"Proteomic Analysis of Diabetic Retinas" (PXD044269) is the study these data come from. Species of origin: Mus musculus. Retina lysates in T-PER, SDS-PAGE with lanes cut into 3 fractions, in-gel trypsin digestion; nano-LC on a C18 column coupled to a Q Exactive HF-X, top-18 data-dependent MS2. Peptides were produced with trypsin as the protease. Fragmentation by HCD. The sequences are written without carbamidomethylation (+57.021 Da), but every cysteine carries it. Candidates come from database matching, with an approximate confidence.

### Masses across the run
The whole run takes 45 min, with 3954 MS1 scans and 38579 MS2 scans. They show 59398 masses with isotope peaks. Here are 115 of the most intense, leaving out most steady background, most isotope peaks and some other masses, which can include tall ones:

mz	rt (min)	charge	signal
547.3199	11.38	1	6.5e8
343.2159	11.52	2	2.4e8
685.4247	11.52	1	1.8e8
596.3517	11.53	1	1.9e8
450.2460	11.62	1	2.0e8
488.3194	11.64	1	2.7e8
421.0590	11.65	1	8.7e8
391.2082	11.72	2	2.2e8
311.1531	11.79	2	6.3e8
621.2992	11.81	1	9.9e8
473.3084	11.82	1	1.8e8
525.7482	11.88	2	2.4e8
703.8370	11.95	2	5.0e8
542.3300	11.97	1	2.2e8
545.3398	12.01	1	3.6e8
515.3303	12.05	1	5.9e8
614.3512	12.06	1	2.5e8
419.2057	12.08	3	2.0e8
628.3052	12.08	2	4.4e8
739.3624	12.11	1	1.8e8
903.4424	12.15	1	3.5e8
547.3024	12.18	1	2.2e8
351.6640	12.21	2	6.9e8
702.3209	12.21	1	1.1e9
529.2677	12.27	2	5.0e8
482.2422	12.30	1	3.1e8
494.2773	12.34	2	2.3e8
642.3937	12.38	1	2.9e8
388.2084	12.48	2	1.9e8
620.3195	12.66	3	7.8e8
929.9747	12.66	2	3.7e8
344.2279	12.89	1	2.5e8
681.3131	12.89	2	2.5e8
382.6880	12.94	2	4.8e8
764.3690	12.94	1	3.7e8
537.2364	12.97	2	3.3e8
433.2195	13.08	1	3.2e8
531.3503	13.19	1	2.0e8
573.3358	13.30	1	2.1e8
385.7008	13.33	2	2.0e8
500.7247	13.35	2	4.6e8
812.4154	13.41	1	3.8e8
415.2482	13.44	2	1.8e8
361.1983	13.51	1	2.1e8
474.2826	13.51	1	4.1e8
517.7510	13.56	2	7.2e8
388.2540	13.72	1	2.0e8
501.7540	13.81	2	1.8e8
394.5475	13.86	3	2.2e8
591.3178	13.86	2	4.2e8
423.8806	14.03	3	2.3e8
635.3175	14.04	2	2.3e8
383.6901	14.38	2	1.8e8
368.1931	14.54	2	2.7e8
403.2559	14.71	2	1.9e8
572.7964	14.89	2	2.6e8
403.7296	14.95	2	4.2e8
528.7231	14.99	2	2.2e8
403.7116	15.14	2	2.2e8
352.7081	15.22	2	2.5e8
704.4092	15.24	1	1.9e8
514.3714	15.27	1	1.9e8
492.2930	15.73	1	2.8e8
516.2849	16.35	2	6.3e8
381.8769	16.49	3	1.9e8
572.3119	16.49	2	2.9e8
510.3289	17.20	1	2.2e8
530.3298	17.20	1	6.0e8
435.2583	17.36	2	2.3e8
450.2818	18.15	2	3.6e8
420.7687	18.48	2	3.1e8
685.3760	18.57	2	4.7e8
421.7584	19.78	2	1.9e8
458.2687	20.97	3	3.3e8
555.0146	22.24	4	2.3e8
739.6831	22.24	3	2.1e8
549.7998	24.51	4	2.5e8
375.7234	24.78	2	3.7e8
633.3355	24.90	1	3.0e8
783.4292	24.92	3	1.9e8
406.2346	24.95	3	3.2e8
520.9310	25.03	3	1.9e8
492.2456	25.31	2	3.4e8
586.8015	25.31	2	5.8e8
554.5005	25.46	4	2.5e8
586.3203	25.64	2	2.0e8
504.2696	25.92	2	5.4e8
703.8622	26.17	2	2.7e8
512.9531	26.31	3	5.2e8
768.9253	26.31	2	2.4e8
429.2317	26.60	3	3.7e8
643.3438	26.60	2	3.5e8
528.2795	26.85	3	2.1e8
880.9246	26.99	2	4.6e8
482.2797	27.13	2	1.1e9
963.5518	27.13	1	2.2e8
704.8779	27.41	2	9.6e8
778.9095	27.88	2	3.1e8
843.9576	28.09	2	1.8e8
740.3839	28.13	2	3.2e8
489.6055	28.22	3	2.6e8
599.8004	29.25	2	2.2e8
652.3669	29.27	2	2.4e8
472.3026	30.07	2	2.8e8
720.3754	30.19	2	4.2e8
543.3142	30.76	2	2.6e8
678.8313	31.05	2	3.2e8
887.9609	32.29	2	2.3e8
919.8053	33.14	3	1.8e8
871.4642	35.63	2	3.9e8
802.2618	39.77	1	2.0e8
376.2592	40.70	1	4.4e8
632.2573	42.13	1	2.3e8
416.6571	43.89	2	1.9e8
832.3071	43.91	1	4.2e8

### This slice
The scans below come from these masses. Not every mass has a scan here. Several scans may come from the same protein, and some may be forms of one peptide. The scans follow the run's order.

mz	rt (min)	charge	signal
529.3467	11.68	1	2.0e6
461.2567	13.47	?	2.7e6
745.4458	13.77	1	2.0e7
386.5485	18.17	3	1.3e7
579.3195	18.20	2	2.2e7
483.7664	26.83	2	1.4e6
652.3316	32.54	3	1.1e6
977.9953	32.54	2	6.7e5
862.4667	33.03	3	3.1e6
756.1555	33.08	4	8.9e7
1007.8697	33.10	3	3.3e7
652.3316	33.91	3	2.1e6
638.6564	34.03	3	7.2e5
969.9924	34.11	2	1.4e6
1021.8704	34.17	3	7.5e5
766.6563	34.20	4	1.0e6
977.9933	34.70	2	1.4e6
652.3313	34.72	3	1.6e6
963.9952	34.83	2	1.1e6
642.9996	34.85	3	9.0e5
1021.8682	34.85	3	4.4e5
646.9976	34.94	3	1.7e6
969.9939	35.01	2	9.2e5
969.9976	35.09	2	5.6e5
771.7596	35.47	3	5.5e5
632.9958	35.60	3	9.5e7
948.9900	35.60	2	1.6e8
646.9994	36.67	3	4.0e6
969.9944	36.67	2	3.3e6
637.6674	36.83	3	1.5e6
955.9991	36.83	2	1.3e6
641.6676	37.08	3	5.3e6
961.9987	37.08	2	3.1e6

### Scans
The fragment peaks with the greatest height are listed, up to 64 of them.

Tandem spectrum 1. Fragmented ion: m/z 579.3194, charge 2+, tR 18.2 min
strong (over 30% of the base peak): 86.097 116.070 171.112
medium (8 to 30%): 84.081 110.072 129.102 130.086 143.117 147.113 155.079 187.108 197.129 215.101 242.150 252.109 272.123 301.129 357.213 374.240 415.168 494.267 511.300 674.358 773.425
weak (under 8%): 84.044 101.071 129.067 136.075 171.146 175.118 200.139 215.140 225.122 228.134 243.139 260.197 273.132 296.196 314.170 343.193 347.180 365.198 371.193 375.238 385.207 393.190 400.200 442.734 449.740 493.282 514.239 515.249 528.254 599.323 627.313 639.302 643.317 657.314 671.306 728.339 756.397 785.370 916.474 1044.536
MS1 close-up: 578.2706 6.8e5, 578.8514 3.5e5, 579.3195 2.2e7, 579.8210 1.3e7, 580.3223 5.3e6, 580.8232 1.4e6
Leading candidate: IGAE[Methyl]VYHNLK, highly likely, 90%
Source protein: Alpha-enolase (Eno1, P17182)
Assigned peaks: 84.081 [immonium K-NH3]; 86.097 [immonium L/I]; 101.071 [internal-GA-CO]; 110.072 [immonium H]; 129.067 [internal-GA]; 129.102 [y1-H2O]; 130.086 [y1-NH3]; 136.075 [immonium Y]; 143.117 [a2]; 147.113 [y1]; 171.112 [b2]; 187.108 [internal-AE[Methyl]-CO]; 200.139 [internal-NL-CO]; 215.101 [internal-AE[Methyl]]; 228.134 [internal-NL]; 242.150 [b3]; 252.109 [internal-HN]; 260.197 [y2]; 272.123 [internal-GAE[Methyl]]; 273.132 [internal-YH-CO]; 301.129 [internal-YH]; 314.170 [internal-AE[Methyl]V]; 357.213 [y3-NH3]; 371.193 [internal-GAE[Methyl]V]; 374.240 [y3]; 385.207 [b4]; 400.200 [internal-VYH]; 449.740 [y7-H2O²⁺]; 494.267 [y8²⁺]; 511.300 [y4]; 514.239 [internal-VYHN]; 528.254 [internal-YHNL]; 674.358 [y5]; 756.397 [y6-NH3]; 773.425 [y6]; 916.474 [y7]; 1044.536 [y9]

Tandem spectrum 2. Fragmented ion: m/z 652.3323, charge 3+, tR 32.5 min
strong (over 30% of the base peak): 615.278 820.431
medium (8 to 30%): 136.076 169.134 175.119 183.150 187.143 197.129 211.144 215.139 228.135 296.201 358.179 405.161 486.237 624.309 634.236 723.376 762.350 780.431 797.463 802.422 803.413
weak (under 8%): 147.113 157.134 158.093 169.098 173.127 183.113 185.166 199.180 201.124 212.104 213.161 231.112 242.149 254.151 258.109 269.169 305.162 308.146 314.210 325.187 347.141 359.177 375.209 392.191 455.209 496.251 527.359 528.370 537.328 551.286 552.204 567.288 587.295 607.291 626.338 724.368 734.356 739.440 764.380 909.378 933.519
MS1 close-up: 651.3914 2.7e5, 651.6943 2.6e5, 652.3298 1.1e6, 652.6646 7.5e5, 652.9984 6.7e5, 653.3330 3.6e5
Leading candidate: [Acetyl]-LAMQEFM[Oxidation]ILPVGASSFR, highly likely, 90%
Source protein: Alpha-enolase (Eno1, P17182)
Assigned peaks: 158.093 [y1-NH3]; 169.134 [internal-PV-CO]; 175.119 [y1]; 183.150 [internal-LP-CO]; 197.129 [internal-PV]; 211.144 [internal-LP]; 228.135 [internal-VGA]; 254.151 [internal-PVG]; 258.109 [internal-QE]; 305.162 [y2-NH3]; 325.187 [internal-PVGA]; 358.179 [b3]; 392.191 [y3-NH3]; 486.237 [b4]; 496.251 [y4]; 567.288 [y5]; 615.278 [b5]; 624.309 [y6]; 723.376 [y7]; 734.356 [a6]; 762.350 [b6]; 802.422 [y8-H2O]; 820.431 [y8]; 909.378 [b7]; 933.519 [y9]

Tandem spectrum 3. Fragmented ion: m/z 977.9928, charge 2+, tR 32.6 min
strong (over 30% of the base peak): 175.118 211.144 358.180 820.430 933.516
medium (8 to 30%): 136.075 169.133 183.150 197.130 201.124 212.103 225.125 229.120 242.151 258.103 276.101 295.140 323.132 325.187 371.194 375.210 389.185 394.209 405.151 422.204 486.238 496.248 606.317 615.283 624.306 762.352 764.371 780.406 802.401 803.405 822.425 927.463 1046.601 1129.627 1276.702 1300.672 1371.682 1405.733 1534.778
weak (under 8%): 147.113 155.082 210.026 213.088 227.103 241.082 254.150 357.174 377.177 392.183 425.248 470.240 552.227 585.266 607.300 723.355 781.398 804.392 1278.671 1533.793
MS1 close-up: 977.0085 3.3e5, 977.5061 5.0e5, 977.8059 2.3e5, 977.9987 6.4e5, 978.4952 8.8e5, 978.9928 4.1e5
The same neutral mass as scan 2, at another charge and at about the same time. Recurring here: scan 2's b4, b5, b6, y1, y4, y6, y8 and y9.
Leading candidate: [Acetyl]-LAMQEFM[Oxidation]ILPVGASSFR, highly likely, 90%
Source protein: Alpha-enolase (Eno1, P17182)
Assigned peaks: 175.118 [y1]; 254.150 [internal-PVG]; 325.187 [internal-PVGA]; 358.180 [b3]; 486.238 [b4]; 496.248 [y4]; 615.283 [b5]; 624.306 [y6]; 762.352 [b6]; 803.405 [y8-NH3]; 820.430 [y8]; 933.516 [y9]; 1046.601 [y10]; 1276.702 [y12-CH4SO]; 1371.682 [b12-NH3]

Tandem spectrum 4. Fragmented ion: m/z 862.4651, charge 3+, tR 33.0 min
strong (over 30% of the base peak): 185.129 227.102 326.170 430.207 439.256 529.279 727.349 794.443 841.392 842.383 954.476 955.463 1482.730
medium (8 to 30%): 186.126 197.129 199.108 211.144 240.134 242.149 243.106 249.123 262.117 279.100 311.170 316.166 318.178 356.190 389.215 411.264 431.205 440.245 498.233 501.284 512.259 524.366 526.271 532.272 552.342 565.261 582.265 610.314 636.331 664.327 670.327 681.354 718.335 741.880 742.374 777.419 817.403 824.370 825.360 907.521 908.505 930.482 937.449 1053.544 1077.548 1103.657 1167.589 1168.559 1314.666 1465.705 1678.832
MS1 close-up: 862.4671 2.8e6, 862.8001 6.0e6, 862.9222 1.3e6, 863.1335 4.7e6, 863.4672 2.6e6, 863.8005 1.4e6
Leading candidate: LAGNPEVILPVPAFNVINGGSHAGNK, almost certain, 99%
Source protein: Alpha-enolase (Eno1, P17182)
Assigned peaks: 185.129 [b2]; 197.129 [internal-PV]; 199.108 [internal-PE-CO]; 211.144 [internal-LP]; 227.102 [internal-PE]; 242.149 [b3]; 262.117 [internal-FN]; 316.166 [internal-PAF]; 318.178 [y3]; 326.170 [internal-PEV]; 356.190 [b4]; 389.215 [y4]; 430.207 [internal-PAFN]; 439.256 [internal-PEVI]; 526.271 [y5]; 529.279 [internal-PAFNV]; 552.342 [internal-PEVIL]; 565.261 [b6-NH3]; 664.327 [b7-NH3]; 670.327 [y7]; 681.354 [b7]; 727.349 [y8]; 741.880 [y15²⁺]; 777.419 [b8-NH3]; 794.443 [b8]; 824.370 [y9-NH3]; 841.392 [y9]; 907.521 [b9]; 937.449 [y10-NH3]; 954.476 [y10]; 1053.544 [y11]; 1103.657 [b11]; 1167.589 [y12]; 1314.666 [y13]; 1465.705 [y15-NH3]

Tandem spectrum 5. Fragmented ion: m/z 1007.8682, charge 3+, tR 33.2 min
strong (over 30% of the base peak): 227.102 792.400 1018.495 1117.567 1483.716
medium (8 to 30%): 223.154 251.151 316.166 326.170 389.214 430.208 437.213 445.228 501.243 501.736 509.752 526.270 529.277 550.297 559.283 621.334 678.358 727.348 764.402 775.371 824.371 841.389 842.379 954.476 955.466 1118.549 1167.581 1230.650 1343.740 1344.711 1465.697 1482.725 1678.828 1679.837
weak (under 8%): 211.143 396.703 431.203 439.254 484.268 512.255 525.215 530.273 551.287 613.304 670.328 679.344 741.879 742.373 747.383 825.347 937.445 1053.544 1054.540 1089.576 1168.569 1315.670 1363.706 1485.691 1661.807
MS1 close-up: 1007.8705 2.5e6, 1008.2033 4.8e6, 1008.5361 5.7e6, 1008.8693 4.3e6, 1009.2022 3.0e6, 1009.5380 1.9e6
Against scan 4, the neutral mass is about 436.21 Da heavier. Recurring here: that scan's y5, y7, y8, y9, y10, y11, y12 and y15²⁺. Shifted by that mass: scan 4's b2 to 621.334 (b6 here), b3 to 678.358 (b7 here), b4 to 792.400 (b8 here), b7 to 1117.567 (b11 here), b8 to 1230.650 (b12 here).
Leading candidate: HIADLAGNPEVILPVPAFNVINGGSHAGNK, almost certain, 99%
Source protein: Alpha-enolase (Eno1, P17182)
Assigned peaks: 211.143 [internal-LP]; 223.154 [a2]; 227.102 [internal-PE]; 251.151 [b2]; 316.166 [internal-PAF]; 326.170 [internal-PEV]; 389.214 [y4]; 396.703 [b8²⁺]; 430.208 [internal-PAFN]; 437.213 [b4]; 439.254 [internal-PEVI]; 445.228 [b9²⁺]; 501.243 [b10-NH3²⁺]; 509.752 [b10²⁺]; 526.270 [y5]; 529.277 [internal-PAFNV]; 550.297 [b5]; 559.283 [b11²⁺]; 613.304 [y6]; 621.334 [b6]; 670.328 [y7]; 678.358 [b7]; 727.348 [y8]; 741.879 [y15²⁺]; 764.402 [a8]; 775.371 [b8-NH3]; 792.400 [b8]; 824.371 [y9-NH3]; 841.389 [y9]; 937.445 [y10-NH3]; 954.476 [y10]; 1018.495 [b10]; 1053.544 [y11]; 1054.540 [y11 13C]; 1089.576 [a11]; 1117.567 [b11]; 1167.581 [y12]; 1230.650 [b12]; 1343.740 [b13]; 1482.725 [y15]; 1483.716 [y15 13C]

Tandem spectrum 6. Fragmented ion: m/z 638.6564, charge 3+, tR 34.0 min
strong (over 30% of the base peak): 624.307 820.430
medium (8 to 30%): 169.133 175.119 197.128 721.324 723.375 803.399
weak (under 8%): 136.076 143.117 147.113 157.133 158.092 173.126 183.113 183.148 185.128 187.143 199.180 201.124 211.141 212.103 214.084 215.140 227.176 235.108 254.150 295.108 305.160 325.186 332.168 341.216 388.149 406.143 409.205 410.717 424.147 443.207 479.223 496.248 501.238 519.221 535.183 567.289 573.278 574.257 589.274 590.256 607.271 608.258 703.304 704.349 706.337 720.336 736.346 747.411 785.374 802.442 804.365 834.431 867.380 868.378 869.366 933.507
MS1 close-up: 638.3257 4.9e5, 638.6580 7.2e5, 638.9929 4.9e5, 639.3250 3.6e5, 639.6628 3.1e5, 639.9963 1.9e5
Compared with scan 3, this peptide measures about 41.02 Da lighter. Recurring here: scan 3's y1, y4, y6, y8 and y9. Moved by the same mass: that scan's b5 to 574.257, b6 to 721.324.
Leading candidate: LAMQ[Deamidated]EFM[Oxidation]ILPVGASSFR, highly likely, 95%
Source protein: Alpha-enolase (Eno1, P17182)
Assigned peaks: 157.133 [a2]; 158.092 [y1-NH3]; 169.133 [internal-PV-CO]; 175.119 [y1]; 185.128 [b2]; 197.128 [internal-PV]; 199.180 [internal-IL-CO]; 227.176 [internal-IL]; 235.108 [internal-SF]; 254.150 [internal-PVG]; 295.108 [internal-FM[Oxidation]]; 305.160 [y2-NH3]; 325.186 [internal-PVGA]; 410.717 [y8²⁺]; 479.223 [y4-NH3]; 496.248 [y4]; 567.289 [y5]; 574.257 [b5]; 624.307 [y6]; 703.304 [b6-H2O]; 721.324 [b6]; 723.375 [y7]; 803.399 [y8-NH3]; 820.430 [y8]; 933.507 [y9]

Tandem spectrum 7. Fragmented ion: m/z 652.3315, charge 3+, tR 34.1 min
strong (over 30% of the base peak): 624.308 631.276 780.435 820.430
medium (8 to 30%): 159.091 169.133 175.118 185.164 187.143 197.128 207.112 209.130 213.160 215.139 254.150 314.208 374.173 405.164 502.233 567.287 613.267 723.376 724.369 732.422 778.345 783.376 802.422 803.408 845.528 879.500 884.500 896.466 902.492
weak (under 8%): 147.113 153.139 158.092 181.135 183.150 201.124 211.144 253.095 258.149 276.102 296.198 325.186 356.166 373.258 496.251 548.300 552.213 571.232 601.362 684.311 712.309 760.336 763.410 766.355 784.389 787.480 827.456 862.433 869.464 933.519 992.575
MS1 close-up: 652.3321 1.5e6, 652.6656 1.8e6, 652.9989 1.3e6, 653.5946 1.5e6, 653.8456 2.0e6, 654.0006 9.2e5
Same neutral mass as scan 3, in a different charge state, but 2 min later. A modification may sit on another residue here, which would move the fragments between the two sites. The peaks in common include scan 3's y1, y4, y6, y8 and y9.
Leading candidate: [Acetyl]-LAM[Oxidation]QEFMILPVGASSFR, highly likely, 85%
Source protein: Alpha-enolase (Eno1, P17182)
Assigned peaks: 158.092 [y1-NH3]; 169.133 [internal-PV-CO]; 175.118 [y1]; 183.150 [internal-LP-CO]; 197.128 [internal-PV]; 209.130 [b2-H2O]; 211.144 [internal-LP]; 254.150 [internal-PVG]; 276.102 [internal-M[Oxidation]Q]; 325.186 [internal-PVGA]; 356.166 [b3-H2O]; 374.173 [b3]; 496.251 [y4]; 502.233 [b4]; 552.213 [internal-M[Oxidation]QEF]; 567.287 [y5]; 613.267 [b5-H2O]; 624.308 [y6]; 631.276 [b5]; 723.376 [y7]; 760.336 [b6-H2O]; 778.345 [b6]; 802.422 [y8-H2O]; 803.408 [y8-NH3]; 820.430 [y8]; 933.519 [y9]

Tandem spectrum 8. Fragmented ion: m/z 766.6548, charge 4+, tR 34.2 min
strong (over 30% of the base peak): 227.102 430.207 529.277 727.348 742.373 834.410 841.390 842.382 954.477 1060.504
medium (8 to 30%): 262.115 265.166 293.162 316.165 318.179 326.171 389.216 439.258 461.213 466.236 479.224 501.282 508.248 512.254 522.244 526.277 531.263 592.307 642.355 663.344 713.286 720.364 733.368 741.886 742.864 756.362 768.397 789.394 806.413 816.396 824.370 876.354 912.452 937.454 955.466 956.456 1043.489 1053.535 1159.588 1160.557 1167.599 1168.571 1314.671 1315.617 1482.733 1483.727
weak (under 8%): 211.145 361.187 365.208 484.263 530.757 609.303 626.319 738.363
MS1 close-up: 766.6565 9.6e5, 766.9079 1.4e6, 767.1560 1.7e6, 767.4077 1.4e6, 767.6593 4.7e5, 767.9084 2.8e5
Against scan 5, the neutral mass is about 42.01 Da heavier. Shared peaks include scan 5's y5, y8, y9, y10, y11, y12, y15 and y15²⁺. Shifted by that mass: scan 5's b2 to 293.162, b4 to 479.224, b5 to 592.307, b6 to 663.344, b7 to 720.364.
Leading candidate: [Acetyl]-HIADLAGNPEVILPVPAFNVINGGSHAGNK, highly likely, 85%
Source protein: Alpha-enolase (Eno1, P17182)
Assigned peaks: 211.145 [internal-LP]; 227.102 [internal-PE]; 265.166 [a2]; 293.162 [b2]; 316.165 [internal-PAF]; 318.179 [y3]; 326.171 [internal-PEV]; 361.187 [internal-FNV]; 389.216 [y4]; 430.207 [internal-PAFN]; 439.258 [internal-PEVI]; 461.213 [b4-H2O]; 466.236 [b9²⁺]; 479.224 [b4]; 522.244 [b10-NH3²⁺]; 526.277 [y5]; 529.277 [internal-PAFNV]; 530.757 [b10²⁺]; 531.263 [b10²⁺ 13C]; 592.307 [b5]; 663.344 [b6]; 720.364 [b7]; 727.348 [y8]; 733.368 [y15-NH3²⁺]; 741.886 [y15²⁺]; 806.413 [a8]; 816.396 [b8-H2O]; 824.370 [y9-NH3]; 834.410 [b8]; 841.390 [y9]; 937.454 [y10-NH3]; 954.477 [y10]; 1043.489 [b10-NH3]; 1053.535 [y11]; 1060.504 [b10]; 1159.588 [b11]; 1167.599 [y12]; 1314.671 [y13]; 1482.733 [y15]; 1483.727 [y15 13C]

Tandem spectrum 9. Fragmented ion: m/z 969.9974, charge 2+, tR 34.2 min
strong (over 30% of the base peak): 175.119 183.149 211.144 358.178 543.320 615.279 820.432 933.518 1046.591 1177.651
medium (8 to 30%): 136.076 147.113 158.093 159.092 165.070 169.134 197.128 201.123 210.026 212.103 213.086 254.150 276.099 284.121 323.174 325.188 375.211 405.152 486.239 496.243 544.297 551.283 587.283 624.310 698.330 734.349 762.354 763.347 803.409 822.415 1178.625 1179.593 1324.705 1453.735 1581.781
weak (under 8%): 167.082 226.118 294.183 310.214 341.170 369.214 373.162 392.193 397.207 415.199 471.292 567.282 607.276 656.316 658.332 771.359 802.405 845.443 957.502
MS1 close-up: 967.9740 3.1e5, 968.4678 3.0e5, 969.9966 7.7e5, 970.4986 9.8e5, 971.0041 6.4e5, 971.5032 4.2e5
Relative to scan 3, the neutral mass is about 15.99 Da lighter. The peaks in common include scan 3's b5, b6, y1, y4, y6, y8, y9 and y10.
Leading candidate: [Delta:H(2)C(2)]-LAM[Oxidation]QEFMILPVGASSFR, highly likely, 90%
Source protein: Alpha-enolase (Eno1, P17182)
Assigned peaks: 158.093 [y1-NH3]; 169.134 [internal-PV-CO]; 175.119 [y1]; 183.149 [a2]; 197.128 [internal-PV]; 211.144 [b2]; 254.150 [internal-PVG]; 276.099 [internal-M[Oxidation]Q]; 310.214 [internal-LPV]; 325.188 [internal-PVGA]; 358.178 [b3]; 392.193 [y3-NH3]; 486.239 [b4]; 496.243 [y4]; 551.283 [b5-CH4SO]; 567.282 [y5]; 587.283 [a5]; 607.276 [y6-NH3]; 615.279 [b5]; 624.310 [y6]; 734.349 [a6]; 762.354 [b6]; 802.405 [y8-H2O]; 803.409 [y8-NH3]; 820.432 [y8]; 933.518 [y9]; 1046.591 [y10]; 1177.651 [y11]; 1324.705 [y12]; 1453.735 [y13]; 1581.781 [y14]

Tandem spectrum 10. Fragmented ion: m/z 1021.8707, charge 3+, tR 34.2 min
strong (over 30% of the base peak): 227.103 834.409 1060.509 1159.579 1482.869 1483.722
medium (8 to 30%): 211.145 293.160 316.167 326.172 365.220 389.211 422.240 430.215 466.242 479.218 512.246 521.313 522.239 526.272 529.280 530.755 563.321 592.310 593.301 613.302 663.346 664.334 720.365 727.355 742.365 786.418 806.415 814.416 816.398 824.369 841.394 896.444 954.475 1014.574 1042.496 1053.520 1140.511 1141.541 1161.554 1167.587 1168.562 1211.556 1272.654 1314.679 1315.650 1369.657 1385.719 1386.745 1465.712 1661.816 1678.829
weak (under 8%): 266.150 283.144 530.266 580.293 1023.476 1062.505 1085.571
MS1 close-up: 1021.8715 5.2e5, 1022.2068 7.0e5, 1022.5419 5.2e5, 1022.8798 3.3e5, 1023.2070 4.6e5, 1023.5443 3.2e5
The same neutral mass as scan 8, at another charge and at about the same time. Shared peaks include that scan's b11, y4, y5, y8, y9, y10, y12 and y13.
Leading candidate: [Acetyl]-HIADLAGNPEVILPVPAFNVINGGSHAGNK, highly likely, 85%
Source protein: Alpha-enolase (Eno1, P17182)
Assigned peaks: 211.145 [internal-LP]; 227.103 [internal-PE]; 293.160 [b2]; 316.167 [internal-PAF]; 326.172 [internal-PEV]; 365.220 [internal-PVPA]; 389.211 [y4]; 466.242 [b9²⁺]; 479.218 [b4]; 522.239 [b10-NH3²⁺]; 526.272 [y5]; 529.280 [internal-PAFNV]; 530.755 [b10²⁺]; 580.293 [b11²⁺]; 592.310 [b5]; 613.302 [y6]; 663.346 [b6]; 720.365 [b7]; 727.355 [y8]; 806.415 [a8]; 816.398 [b8-H2O]; 824.369 [y9-NH3]; 834.409 [b8]; 841.394 [y9]; 954.475 [y10]; 1042.496 [b10-H2O]; 1060.509 [b10]; 1141.541 [b11-H2O]; 1159.579 [b11]; 1167.587 [y12]; 1272.654 [b12]; 1314.679 [y13]; 1385.719 [b13]; 1465.712 [y15-NH3]; 1661.816 [y17-NH3]

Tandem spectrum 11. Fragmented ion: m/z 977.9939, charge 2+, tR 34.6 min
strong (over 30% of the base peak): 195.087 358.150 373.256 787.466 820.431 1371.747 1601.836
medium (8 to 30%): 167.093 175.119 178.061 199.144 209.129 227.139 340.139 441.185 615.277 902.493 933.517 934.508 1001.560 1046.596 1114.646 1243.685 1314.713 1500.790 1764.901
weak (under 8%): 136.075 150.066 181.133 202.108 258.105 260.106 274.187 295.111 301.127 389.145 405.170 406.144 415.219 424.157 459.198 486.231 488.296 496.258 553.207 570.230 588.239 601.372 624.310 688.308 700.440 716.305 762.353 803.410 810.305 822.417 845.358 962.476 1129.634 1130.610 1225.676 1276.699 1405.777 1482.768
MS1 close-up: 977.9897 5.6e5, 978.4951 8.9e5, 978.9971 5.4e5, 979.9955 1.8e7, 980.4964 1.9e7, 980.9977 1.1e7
Same neutral mass as scan 7, in a different charge state. A modification may sit on another residue here, which would move the fragments between the two sites. Recurring here: scan 7's y1, y4, y6, y8 and y9.
Leading candidate: [Acetyl]-LAMQEFM[Oxidation]ILPVGASSFR, highly likely, 90%
Source protein: Alpha-enolase (Eno1, P17182)
Assigned peaks: 175.119 [y1]; 199.144 [a2]; 209.129 [b2-H2O]; 227.139 [b2]; 486.231 [b4]; 496.258 [y4]; 615.277 [b5]; 624.310 [y6]; 762.353 [b6]; 803.410 [y8-NH3]; 820.431 [y8]; 933.517 [y9]; 1046.596 [y10]; 1129.634 [y11-CH4SO]; 1276.699 [y12-CH4SO]; 1482.768 [b14-CH4SO]

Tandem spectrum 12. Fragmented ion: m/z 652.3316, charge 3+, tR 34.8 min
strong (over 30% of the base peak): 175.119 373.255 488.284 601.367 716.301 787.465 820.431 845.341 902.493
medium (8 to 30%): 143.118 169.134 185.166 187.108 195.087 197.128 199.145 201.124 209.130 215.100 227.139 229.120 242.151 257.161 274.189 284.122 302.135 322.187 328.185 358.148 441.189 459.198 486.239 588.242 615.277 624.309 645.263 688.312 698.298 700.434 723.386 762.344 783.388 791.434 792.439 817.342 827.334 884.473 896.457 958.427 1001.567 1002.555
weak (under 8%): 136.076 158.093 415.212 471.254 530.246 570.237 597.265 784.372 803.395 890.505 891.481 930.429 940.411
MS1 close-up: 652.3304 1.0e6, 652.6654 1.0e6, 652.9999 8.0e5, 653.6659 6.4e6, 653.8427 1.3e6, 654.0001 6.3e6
The same neutral mass as scan 11, at another charge and at about the same time. Shared peaks include scan 11's b2, b4, b5, b6, y1, y6 and y8.
Leading candidate: [Acetyl]-LAMQEFM[Oxidation]ILPVGASSFR, highly likely, 85%
Source protein: Alpha-enolase (Eno1, P17182)
Assigned peaks: 158.093 [y1-NH3]; 175.119 [y1]; 199.145 [a2]; 209.130 [b2-H2O]; 227.139 [b2]; 322.187 [y2]; 486.239 [b4]; 597.265 [b5-H2O]; 615.277 [b5]; 624.309 [y6]; 762.344 [b6]; 820.431 [y8]

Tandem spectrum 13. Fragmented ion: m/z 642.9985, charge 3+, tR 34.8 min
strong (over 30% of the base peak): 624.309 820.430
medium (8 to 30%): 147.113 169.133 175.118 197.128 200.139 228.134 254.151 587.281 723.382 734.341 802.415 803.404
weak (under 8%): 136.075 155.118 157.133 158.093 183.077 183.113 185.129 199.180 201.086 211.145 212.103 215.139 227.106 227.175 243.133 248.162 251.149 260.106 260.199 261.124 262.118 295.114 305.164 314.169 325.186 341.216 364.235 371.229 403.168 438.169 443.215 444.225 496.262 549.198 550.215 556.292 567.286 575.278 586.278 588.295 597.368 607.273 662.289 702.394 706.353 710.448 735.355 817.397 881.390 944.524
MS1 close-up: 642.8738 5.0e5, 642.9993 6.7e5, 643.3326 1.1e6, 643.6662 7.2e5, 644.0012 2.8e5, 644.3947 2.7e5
Relative to scan 9, this peptide measures about 12.01 Da lighter. The peaks in common include scan 9's y1, y5, y6 and y8.
Leading candidate: LAMQE[Methyl]FM[Oxidation]ILPVGASSFR, highly likely, 90%
Source protein: Alpha-enolase (Eno1, P17182)
Assigned peaks: 157.133 [a2]; 158.093 [y1-NH3]; 169.133 [internal-PV-CO]; 175.118 [y1]; 185.129 [b2]; 197.128 [internal-PV]; 199.180 [internal-IL-CO]; 211.145 [internal-LP]; 227.175 [internal-IL]; 228.134 [internal-VGA]; 254.151 [internal-PVG]; 260.106 [internal-MQ]; 261.124 [internal-M[Oxidation]I]; 305.164 [y2-NH3]; 325.186 [internal-PVGA]; 438.169 [internal-E[Methyl]FM[Oxidation]]; 444.225 [b4]; 567.286 [y5]; 587.281 [b5]; 607.273 [y6-NH3]; 624.309 [y6]; 706.353 [y7-NH3]; 723.382 [y7]; 734.341 [b6]; 802.415 [y8-H2O]; 803.404 [y8-NH3]; 820.430 [y8]; 881.390 [b7]

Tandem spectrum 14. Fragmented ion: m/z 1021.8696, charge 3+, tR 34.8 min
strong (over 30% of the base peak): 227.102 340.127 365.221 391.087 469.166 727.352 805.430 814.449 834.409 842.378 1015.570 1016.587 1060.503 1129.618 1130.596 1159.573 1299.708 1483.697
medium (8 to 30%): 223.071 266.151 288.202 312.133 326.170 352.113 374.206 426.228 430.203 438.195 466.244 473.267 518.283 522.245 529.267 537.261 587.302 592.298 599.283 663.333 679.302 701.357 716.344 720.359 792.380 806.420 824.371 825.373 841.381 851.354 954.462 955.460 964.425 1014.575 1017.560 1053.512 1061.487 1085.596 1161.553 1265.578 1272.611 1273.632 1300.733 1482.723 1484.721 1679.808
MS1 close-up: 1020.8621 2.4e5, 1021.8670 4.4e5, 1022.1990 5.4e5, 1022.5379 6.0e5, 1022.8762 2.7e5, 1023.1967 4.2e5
Leading candidate: [Acetyl]-HIADLAGNPEVILPVPAFNVINGGSHAGNK, less likely, 30%
Source protein: Alpha-enolase (Eno1, P17182), if the peptide is right
Assigned peaks: 466.244 [b9²⁺]; 522.245 [b10-NH3²⁺]; 592.298 [b5]; 663.333 [b6]; 720.359 [b7]; 727.352 [y8]; 824.371 [y9-NH3]; 825.373 [y9-NH3 13C]; 834.409 [b8]; 841.381 [y9]; 954.462 [y10]; 955.460 [y10 13C]; 1060.503 [b10]; 1159.573 [b11]; 1482.723 [y15]

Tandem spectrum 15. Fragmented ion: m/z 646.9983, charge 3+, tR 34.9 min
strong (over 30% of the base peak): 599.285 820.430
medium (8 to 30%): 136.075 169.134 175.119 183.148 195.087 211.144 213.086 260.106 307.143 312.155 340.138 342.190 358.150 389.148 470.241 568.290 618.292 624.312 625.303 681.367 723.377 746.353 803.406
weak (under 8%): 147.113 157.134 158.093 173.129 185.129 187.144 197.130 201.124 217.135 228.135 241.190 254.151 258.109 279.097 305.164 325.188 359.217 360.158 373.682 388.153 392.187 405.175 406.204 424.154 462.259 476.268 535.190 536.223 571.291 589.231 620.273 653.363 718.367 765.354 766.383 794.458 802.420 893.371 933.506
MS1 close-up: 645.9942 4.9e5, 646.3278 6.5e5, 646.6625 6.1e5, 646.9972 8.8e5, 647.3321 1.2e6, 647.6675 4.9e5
Same neutral mass as scan 9, in a different charge state. A modification may sit on another residue here, which would move the fragments between the two sites. The peaks in common include that scan's b2, y1, y6, y8 and y9.
Leading candidate: [Delta:H(2)C(2)]-LAMQEFM[Oxidation]ILPVGASSFR, highly likely, 90%
Source protein: Alpha-enolase (Eno1, P17182)
Assigned peaks: 158.093 [y1-NH3]; 169.134 [internal-PV-CO]; 175.119 [y1]; 183.148 [a2]; 197.130 [internal-PV]; 211.144 [b2]; 228.135 [internal-VGA]; 254.151 [internal-PVG]; 258.109 [internal-QE]; 260.106 [internal-MQ]; 305.164 [y2-NH3]; 325.188 [internal-PVGA]; 389.148 [internal-MQE]; 405.175 [internal-QEF]; 424.154 [internal-EFM[Oxidation]]; 470.241 [b4]; 571.291 [a5]; 599.285 [b5]; 624.312 [y6]; 723.377 [y7]; 746.353 [b6]; 802.420 [y8-H2O]; 803.406 [y8-NH3]; 820.430 [y8]; 933.506 [y9]

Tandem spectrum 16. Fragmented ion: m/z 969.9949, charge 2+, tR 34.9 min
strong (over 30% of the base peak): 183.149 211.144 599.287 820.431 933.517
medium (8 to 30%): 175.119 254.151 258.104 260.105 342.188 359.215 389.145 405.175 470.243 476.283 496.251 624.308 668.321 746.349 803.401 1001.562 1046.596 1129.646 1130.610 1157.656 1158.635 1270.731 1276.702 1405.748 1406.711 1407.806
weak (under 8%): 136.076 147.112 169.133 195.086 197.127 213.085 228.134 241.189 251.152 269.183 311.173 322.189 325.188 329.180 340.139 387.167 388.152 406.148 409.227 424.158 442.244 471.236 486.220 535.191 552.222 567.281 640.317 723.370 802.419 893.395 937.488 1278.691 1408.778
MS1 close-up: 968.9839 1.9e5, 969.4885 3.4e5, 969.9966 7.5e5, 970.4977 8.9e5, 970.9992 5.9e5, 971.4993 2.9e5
The same neutral mass as scan 15, in a different charge state and at about the same time. The peaks in common include that scan's b4, b5, b6, y1, y6, y7, y8 and y9.
Leading candidate: [Delta:H(2)C(2)]-LAMQEFM[Oxidation]ILPVGASSFR, highly likely, 90%
Source protein: Alpha-enolase (Eno1, P17182)
Assigned peaks: 169.133 [internal-PV-CO]; 175.119 [y1]; 183.149 [a2]; 197.127 [internal-PV]; 211.144 [b2]; 228.134 [internal-VGA]; 254.151 [internal-PVG]; 260.105 [internal-MQ]; 322.189 [y2]; 325.188 [internal-PVGA]; 342.188 [b3]; 387.167 [internal-QEF-H2O]; 405.175 [internal-QEF]; 409.227 [y3]; 470.243 [b4]; 496.251 [y4]; 567.281 [y5]; 599.287 [b5]; 624.308 [y6]; 723.370 [y7]; 746.349 [b6]; 802.419 [y8-H2O]; 803.401 [y8-NH3]; 820.431 [y8]; 893.395 [b7]; 933.517 [y9]; 1046.596 [y10]; 1276.702 [y12-CH4SO]; 1405.748 [y13-CH4SO]

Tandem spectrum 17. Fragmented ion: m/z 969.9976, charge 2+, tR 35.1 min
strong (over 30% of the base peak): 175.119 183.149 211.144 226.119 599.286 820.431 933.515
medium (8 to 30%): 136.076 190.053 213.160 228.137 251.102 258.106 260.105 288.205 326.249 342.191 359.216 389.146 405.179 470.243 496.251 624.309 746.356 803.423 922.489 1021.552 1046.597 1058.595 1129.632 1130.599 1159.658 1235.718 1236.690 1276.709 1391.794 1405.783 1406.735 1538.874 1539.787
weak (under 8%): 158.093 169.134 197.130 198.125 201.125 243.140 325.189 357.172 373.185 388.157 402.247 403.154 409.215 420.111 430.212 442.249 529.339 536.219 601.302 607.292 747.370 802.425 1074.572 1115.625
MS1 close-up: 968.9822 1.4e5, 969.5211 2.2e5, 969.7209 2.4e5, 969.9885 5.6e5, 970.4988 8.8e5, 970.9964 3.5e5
Same precursor as scan 9. A modification may sit on another residue here, which would move the fragments between the two sites. The peaks in common include scan 9's b2, y1, y4, y6, y8, y9 and y10.
Leading candidate: [Delta:H(2)C(2)]-LAMQEFM[Oxidation]ILPVGASSFR, highly likely, 90%
Source protein: Alpha-enolase (Eno1, P17182)
Assigned peaks: 158.093 [y1-NH3]; 169.134 [internal-PV-CO]; 175.119 [y1]; 183.149 [a2]; 197.130 [internal-PV]; 211.144 [b2]; 260.105 [internal-MQ]; 325.189 [internal-PVGA]; 389.146 [internal-MQE]; 405.179 [internal-QEF]; 409.215 [y3]; 442.249 [a4]; 470.243 [b4]; 496.251 [y4]; 536.219 [internal-MQEF]; 599.286 [b5]; 624.309 [y6]; 746.356 [b6]; 802.425 [y8-H2O]; 820.431 [y8]; 933.515 [y9]; 1046.597 [y10]; 1129.632 [y11-CH4SO]; 1276.709 [y12-CH4SO]

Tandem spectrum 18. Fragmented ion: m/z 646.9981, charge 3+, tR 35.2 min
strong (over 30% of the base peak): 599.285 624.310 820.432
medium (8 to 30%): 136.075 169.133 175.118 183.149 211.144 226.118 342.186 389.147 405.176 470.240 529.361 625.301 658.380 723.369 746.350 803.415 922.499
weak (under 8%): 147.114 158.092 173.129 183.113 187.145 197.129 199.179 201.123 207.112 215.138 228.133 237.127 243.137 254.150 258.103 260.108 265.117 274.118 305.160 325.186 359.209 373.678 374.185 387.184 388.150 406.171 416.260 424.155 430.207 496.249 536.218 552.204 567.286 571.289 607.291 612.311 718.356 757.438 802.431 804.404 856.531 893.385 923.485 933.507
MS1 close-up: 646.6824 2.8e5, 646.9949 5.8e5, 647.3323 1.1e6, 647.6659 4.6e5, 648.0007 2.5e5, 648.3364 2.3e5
Same precursor as scan 15 and at about the same time. Recurring here: that scan's b4, b5, b6, y1, y6, y7, y8 and y9.
Leading candidate: [Delta:H(2)C(2)]-LAMQEFM[Oxidation]ILPVGASSFR, highly likely, 90%
Source protein: Alpha-enolase (Eno1, P17182)
Assigned peaks: 158.092 [y1-NH3]; 169.133 [internal-PV-CO]; 175.118 [y1]; 183.149 [a2]; 197.129 [internal-PV]; 211.144 [b2]; 228.133 [internal-VGA]; 254.150 [internal-PVG]; 305.160 [y2-NH3]; 325.186 [internal-PVGA]; 342.186 [b3]; 389.147 [internal-MQE]; 405.176 [internal-QEF]; 424.155 [internal-EFM[Oxidation]]; 470.240 [b4]; 496.249 [y4]; 536.218 [internal-MQEF]; 567.286 [y5]; 571.289 [a5]; 599.285 [b5]; 607.291 [y6-NH3]; 624.310 [y6]; 718.356 [a6]; 723.369 [y7]; 746.350 [b6]; 802.431 [y8-H2O]; 803.415 [y8-NH3]; 820.432 [y8]; 893.385 [b7]; 933.507 [y9]

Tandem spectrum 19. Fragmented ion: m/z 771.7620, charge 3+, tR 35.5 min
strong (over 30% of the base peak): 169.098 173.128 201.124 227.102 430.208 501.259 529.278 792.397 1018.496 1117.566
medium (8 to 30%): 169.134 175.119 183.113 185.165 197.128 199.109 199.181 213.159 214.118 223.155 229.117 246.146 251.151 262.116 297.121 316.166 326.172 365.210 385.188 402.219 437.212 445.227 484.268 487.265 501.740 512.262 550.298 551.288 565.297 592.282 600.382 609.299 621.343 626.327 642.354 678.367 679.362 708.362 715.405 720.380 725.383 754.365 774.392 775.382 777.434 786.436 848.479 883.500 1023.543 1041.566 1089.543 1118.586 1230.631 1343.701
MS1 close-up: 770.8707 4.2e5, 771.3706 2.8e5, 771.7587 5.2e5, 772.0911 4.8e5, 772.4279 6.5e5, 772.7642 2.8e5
Relative to scan 5, this peptide measures about 708.32 Da lighter. Recurring here: that scan's b5, b6, b7, b8, b9²⁺, b10, b11 and b12.
Leading candidate: HIADLAGNPEVILPVPAFNVIN, almost certain, 99%
Source protein: Alpha-enolase (Eno1, P17182)
Assigned peaks: 223.155 [a2]; 229.117 [y2-NH3]; 246.146 [y2]; 251.151 [b2]; 316.166 [internal-PAF]; 326.172 [internal-PEV]; 430.208 [internal-PAFN]; 437.212 [b4]; 445.227 [b9²⁺]; 529.278 [internal-PAFNV]; 550.298 [b5]; 621.343 [b6]; 626.327 [internal-PVPAFN]; 678.367 [b7]; 774.392 [b8-H2O]; 775.382 [b8-NH3]; 792.397 [b8]; 1018.496 [b10]; 1117.566 [b11]; 1230.631 [b12]

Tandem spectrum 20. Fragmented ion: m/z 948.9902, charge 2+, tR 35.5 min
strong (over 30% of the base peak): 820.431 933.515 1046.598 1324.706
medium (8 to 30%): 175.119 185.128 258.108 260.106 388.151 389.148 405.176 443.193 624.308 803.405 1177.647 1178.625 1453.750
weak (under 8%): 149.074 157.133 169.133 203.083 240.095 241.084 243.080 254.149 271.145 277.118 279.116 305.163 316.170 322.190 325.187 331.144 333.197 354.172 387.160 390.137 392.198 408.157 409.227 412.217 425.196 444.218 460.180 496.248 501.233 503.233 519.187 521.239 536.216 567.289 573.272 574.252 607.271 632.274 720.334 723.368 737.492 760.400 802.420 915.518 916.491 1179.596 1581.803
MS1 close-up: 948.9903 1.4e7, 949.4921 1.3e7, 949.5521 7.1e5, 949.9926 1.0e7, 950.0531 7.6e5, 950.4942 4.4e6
Compared with scan 6, the neutral mass is about 16.98 Da lighter. Shared peaks include scan 6's b2, y1, y4, y5, y6, y7, y8 and y9.
Leading candidate: LAMQEFMILPVGASSFR, almost certain, 99%
Source protein: Alpha-enolase (Eno1, P17182)
Assigned peaks: 157.133 [a2]; 175.119 [y1]; 185.128 [b2]; 203.083 [internal-AM]; 254.149 [internal-PVG]; 258.108 [internal-QE]; 260.106 [internal-MQ]; 277.118 [internal-EF]; 279.116 [internal-FM]; 305.163 [y2-NH3]; 316.170 [b3]; 322.190 [y2]; 325.187 [internal-PVGA]; 331.144 [internal-AMQ]; 389.148 [internal-MQE]; 392.198 [y3-NH3]; 405.176 [internal-QEF]; 408.157 [internal-EFM]; 409.227 [y3]; 412.217 [internal-PVGAS]; 496.248 [y4]; 521.239 [internal-EFMI]; 536.216 [internal-MQEF]; 567.289 [y5]; 573.272 [b5]; 624.308 [y6]; 720.334 [b6]; 723.368 [y7]; 802.420 [y8-H2O]; 803.405 [y8-NH3]; 820.431 [y8]; 915.518 [y9-H2O]; 916.491 [y9-NH3]; 933.515 [y9]; 1046.598 [y10]; 1177.647 [y11]; 1324.706 [y12]; 1453.750 [y13]; 1581.803 [y14]

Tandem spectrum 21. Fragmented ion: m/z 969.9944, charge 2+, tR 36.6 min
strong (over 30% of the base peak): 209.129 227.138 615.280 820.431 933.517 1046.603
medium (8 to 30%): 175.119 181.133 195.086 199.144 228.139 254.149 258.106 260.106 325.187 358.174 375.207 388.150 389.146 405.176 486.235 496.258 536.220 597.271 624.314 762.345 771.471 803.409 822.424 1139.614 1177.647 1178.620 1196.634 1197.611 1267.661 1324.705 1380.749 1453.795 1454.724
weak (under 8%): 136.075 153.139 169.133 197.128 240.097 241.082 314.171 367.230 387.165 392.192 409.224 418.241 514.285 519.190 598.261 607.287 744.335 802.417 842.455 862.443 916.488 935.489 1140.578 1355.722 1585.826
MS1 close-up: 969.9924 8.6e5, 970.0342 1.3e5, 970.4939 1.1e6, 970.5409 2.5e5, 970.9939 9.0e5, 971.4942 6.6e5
Relative to scan 3, the neutral mass is about 16.00 Da lighter. Recurring here: scan 3's b5, b6, y1, y4, y6, y8, y9 and y10.
Leading candidate: [Acetyl]-LAMQEFMILPVGASSFR, highly likely, 85%
Source protein: Alpha-enolase (Eno1, P17182)
Assigned peaks: 169.133 [internal-PV-CO]; 175.119 [y1]; 197.128 [internal-PV]; 199.144 [a2]; 209.129 [b2-H2O]; 227.138 [b2]; 228.139 [b2 13C]; 240.097 [internal-QE-H2O]; 254.149 [internal-PVG]; 258.106 [internal-QE]; 260.106 [internal-MQ]; 325.187 [internal-PVGA]; 358.174 [b3]; 387.165 [internal-QEF-H2O]; 389.146 [internal-MQE]; 392.192 [y3-NH3]; 405.176 [internal-QEF]; 409.224 [y3]; 486.235 [b4]; 496.258 [y4]; 536.220 [internal-MQEF]; 597.271 [b5-H2O]; 598.261 [b5-NH3]; 607.287 [y6-NH3]; 615.280 [b5]; 624.314 [y6]; 744.335 [b6-H2O]; 762.345 [b6]; 802.417 [y8-H2O]; 803.409 [y8-NH3]; 820.431 [y8]; 916.488 [y9-NH3]; 933.517 [y9]; 1046.603 [y10]; 1177.647 [y11]; 1324.705 [y12]

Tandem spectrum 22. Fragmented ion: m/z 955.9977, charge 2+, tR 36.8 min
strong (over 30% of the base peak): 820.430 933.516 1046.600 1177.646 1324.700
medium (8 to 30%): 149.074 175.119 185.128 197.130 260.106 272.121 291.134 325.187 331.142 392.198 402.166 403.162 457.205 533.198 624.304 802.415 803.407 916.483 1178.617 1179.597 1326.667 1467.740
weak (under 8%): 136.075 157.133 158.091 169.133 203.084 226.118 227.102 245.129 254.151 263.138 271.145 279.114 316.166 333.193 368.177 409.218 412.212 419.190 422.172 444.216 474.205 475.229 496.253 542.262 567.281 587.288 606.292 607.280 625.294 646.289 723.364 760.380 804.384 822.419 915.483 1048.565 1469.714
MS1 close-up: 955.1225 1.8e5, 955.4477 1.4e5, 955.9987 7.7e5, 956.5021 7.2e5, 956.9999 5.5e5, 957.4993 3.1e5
Compared with scan 20, the neutral mass is about 14.02 Da heavier. Recurring here: that scan's y5, y6, y7, y8, y9, y10, y11 and y12. Moved by the same mass: that scan's b5 to 587.288, y13 to 1467.740.
Leading candidate: LAMQE[Methyl]FMILPVGASSFR, highly likely, 90%
Source protein: Alpha-enolase (Eno1, P17182)
Assigned peaks: 157.133 [a2]; 158.091 [y1-NH3]; 169.133 [internal-PV-CO]; 175.119 [y1]; 185.128 [b2]; 197.130 [internal-PV]; 203.084 [internal-AM]; 245.129 [internal-MI]; 254.151 [internal-PVG]; 260.106 [internal-MQ]; 263.138 [internal-E[Methyl]F-CO]; 272.121 [internal-QE[Methyl]]; 279.114 [internal-FM]; 291.134 [internal-E[Methyl]F]; 316.166 [b3]; 325.187 [internal-PVGA]; 331.142 [internal-AMQ]; 392.198 [y3-NH3]; 403.162 [internal-MQE[Methyl]]; 409.218 [y3]; 419.190 [internal-QE[Methyl]F]; 422.172 [internal-E[Methyl]FM]; 496.253 [y4]; 567.281 [y5]; 587.288 [b5]; 606.292 [y6-H2O]; 607.280 [y6-NH3]; 624.304 [y6]; 723.364 [y7]; 802.415 [y8-H2O]; 803.407 [y8-NH3]; 820.430 [y8]; 916.483 [y9-NH3]; 933.516 [y9]; 1046.600 [y10]; 1177.646 [y11]; 1324.700 [y12]; 1467.740 [y13]

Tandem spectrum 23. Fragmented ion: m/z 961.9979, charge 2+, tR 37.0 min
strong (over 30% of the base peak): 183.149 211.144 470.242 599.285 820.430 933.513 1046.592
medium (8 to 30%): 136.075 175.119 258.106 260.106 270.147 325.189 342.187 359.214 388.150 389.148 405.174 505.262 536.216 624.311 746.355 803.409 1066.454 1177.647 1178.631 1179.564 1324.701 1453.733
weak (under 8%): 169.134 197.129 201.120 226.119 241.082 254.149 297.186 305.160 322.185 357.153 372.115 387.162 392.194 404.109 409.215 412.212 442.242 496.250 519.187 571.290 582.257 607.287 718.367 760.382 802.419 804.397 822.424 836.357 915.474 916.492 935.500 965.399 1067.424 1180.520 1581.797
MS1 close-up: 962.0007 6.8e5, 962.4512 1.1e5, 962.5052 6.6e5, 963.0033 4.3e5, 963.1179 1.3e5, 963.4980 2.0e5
Against scan 18, the neutral mass is about 15.99 Da lighter. The peaks in common include scan 18's b4, b5, b6, y1, y4, y6, y8 and y9.
Leading candidate: [Delta:H(2)C(2)]-LAMQEFMILPVGASSFR, highly likely, 90%
Source protein: Alpha-enolase (Eno1, P17182)
Assigned peaks: 169.134 [internal-PV-CO]; 175.119 [y1]; 183.149 [a2]; 197.129 [internal-PV]; 211.144 [b2]; 254.149 [internal-PVG]; 258.106 [internal-QE]; 260.106 [internal-MQ]; 305.160 [y2-NH3]; 322.185 [y2]; 325.189 [internal-PVGA]; 342.187 [b3]; 389.148 [internal-MQE]; 392.194 [y3-NH3]; 405.174 [internal-QEF]; 409.215 [y3]; 470.242 [b4]; 496.250 [y4]; 536.216 [internal-MQEF]; 571.290 [a5]; 582.257 [b5-NH3]; 599.285 [b5]; 607.287 [y6-NH3]; 624.311 [y6]; 718.367 [y13-H2O²⁺]; 746.355 [b6]; 802.419 [y8-H2O]; 803.409 [y8-NH3]; 820.430 [y8]; 916.492 [y9-NH3]; 933.513 [y9]; 1046.592 [y10]; 1177.647 [y11]; 1324.701 [y12]; 1453.733 [y13]; 1581.797 [y14]

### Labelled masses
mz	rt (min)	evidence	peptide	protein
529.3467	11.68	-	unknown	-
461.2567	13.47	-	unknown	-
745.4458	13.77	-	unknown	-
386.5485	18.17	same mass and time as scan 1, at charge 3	IGAE[Methyl]VYHNLK	Eno1
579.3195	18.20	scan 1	IGAE[Methyl]VYHNLK	Eno1
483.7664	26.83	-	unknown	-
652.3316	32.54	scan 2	[Acetyl]-LAMQEFM[Oxidation]ILPVGASSFR	Eno1
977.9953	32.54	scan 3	[Acetyl]-LAMQEFM[Oxidation]ILPVGASSFR	Eno1
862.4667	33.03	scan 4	LAGNPEVILPVPAFNVINGGSHAGNK	Eno1
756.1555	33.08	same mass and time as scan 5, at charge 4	HIADLAGNPEVILPVPAFNVINGGSHAGNK	Eno1
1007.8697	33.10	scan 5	HIADLAGNPEVILPVPAFNVINGGSHAGNK	Eno1
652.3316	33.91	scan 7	[Acetyl]-LAM[Oxidation]QEFMILPVGASSFR	Eno1
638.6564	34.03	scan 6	LAMQ[Deamidated]EFM[Oxidation]ILPVGASSFR	Eno1
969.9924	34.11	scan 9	[Delta:H(2)C(2)]-LAM[Oxidation]QEFMILPVGASSFR	Eno1
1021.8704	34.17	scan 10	[Acetyl]-HIADLAGNPEVILPVPAFNVINGGSHAGNK	Eno1
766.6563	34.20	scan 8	[Acetyl]-HIADLAGNPEVILPVPAFNVINGGSHAGNK	Eno1
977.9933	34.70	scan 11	[Acetyl]-LAMQEFM[Oxidation]ILPVGASSFR	Eno1
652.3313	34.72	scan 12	[Acetyl]-LAMQEFM[Oxidation]ILPVGASSFR	Eno1
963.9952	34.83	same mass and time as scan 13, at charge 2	LAMQE[Methyl]FM[Oxidation]ILPVGASSFR	Eno1
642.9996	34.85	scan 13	LAMQE[Methyl]FM[Oxidation]ILPVGASSFR	Eno1
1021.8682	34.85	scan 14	[Acetyl]-HIADLAGNPEVILPVPAFNVINGGSHAGNK (only a guess)	Eno1, if the peptide is right
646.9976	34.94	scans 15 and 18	[Delta:H(2)C(2)]-LAMQEFM[Oxidation]ILPVGASSFR	Eno1
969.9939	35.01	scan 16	[Delta:H(2)C(2)]-LAMQEFM[Oxidation]ILPVGASSFR	Eno1
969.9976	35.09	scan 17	[Delta:H(2)C(2)]-LAMQEFM[Oxidation]ILPVGASSFR	Eno1
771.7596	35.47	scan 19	HIADLAGNPEVILPVPAFNVIN	Eno1
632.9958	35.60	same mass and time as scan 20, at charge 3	LAMQEFMILPVGASSFR	Eno1
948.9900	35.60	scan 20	LAMQEFMILPVGASSFR	Eno1
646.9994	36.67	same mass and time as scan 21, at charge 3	[Acetyl]-LAMQEFMILPVGASSFR	Eno1
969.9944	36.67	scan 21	[Acetyl]-LAMQEFMILPVGASSFR	Eno1
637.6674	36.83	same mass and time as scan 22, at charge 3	LAMQE[Methyl]FMILPVGASSFR	Eno1
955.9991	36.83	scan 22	LAMQE[Methyl]FMILPVGASSFR	Eno1
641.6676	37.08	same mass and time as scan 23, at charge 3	[Delta:H(2)C(2)]-LAMQEFMILPVGASSFR	Eno1
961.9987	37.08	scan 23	[Delta:H(2)C(2)]-LAMQEFMILPVGASSFR	Eno1

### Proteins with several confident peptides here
- Scans 1, 2, 3, 4, 5, 6, 7, 8, 9, 10, 11, 12, 13, 15, 16, 17, 18, 19, 20, 21, 22 and 23: 5 peptides of Alpha-enolase (Eno1, P17182). These scans cover residues 133-179 and 184-193 of its 434 residues. Scan 14 may belong here too.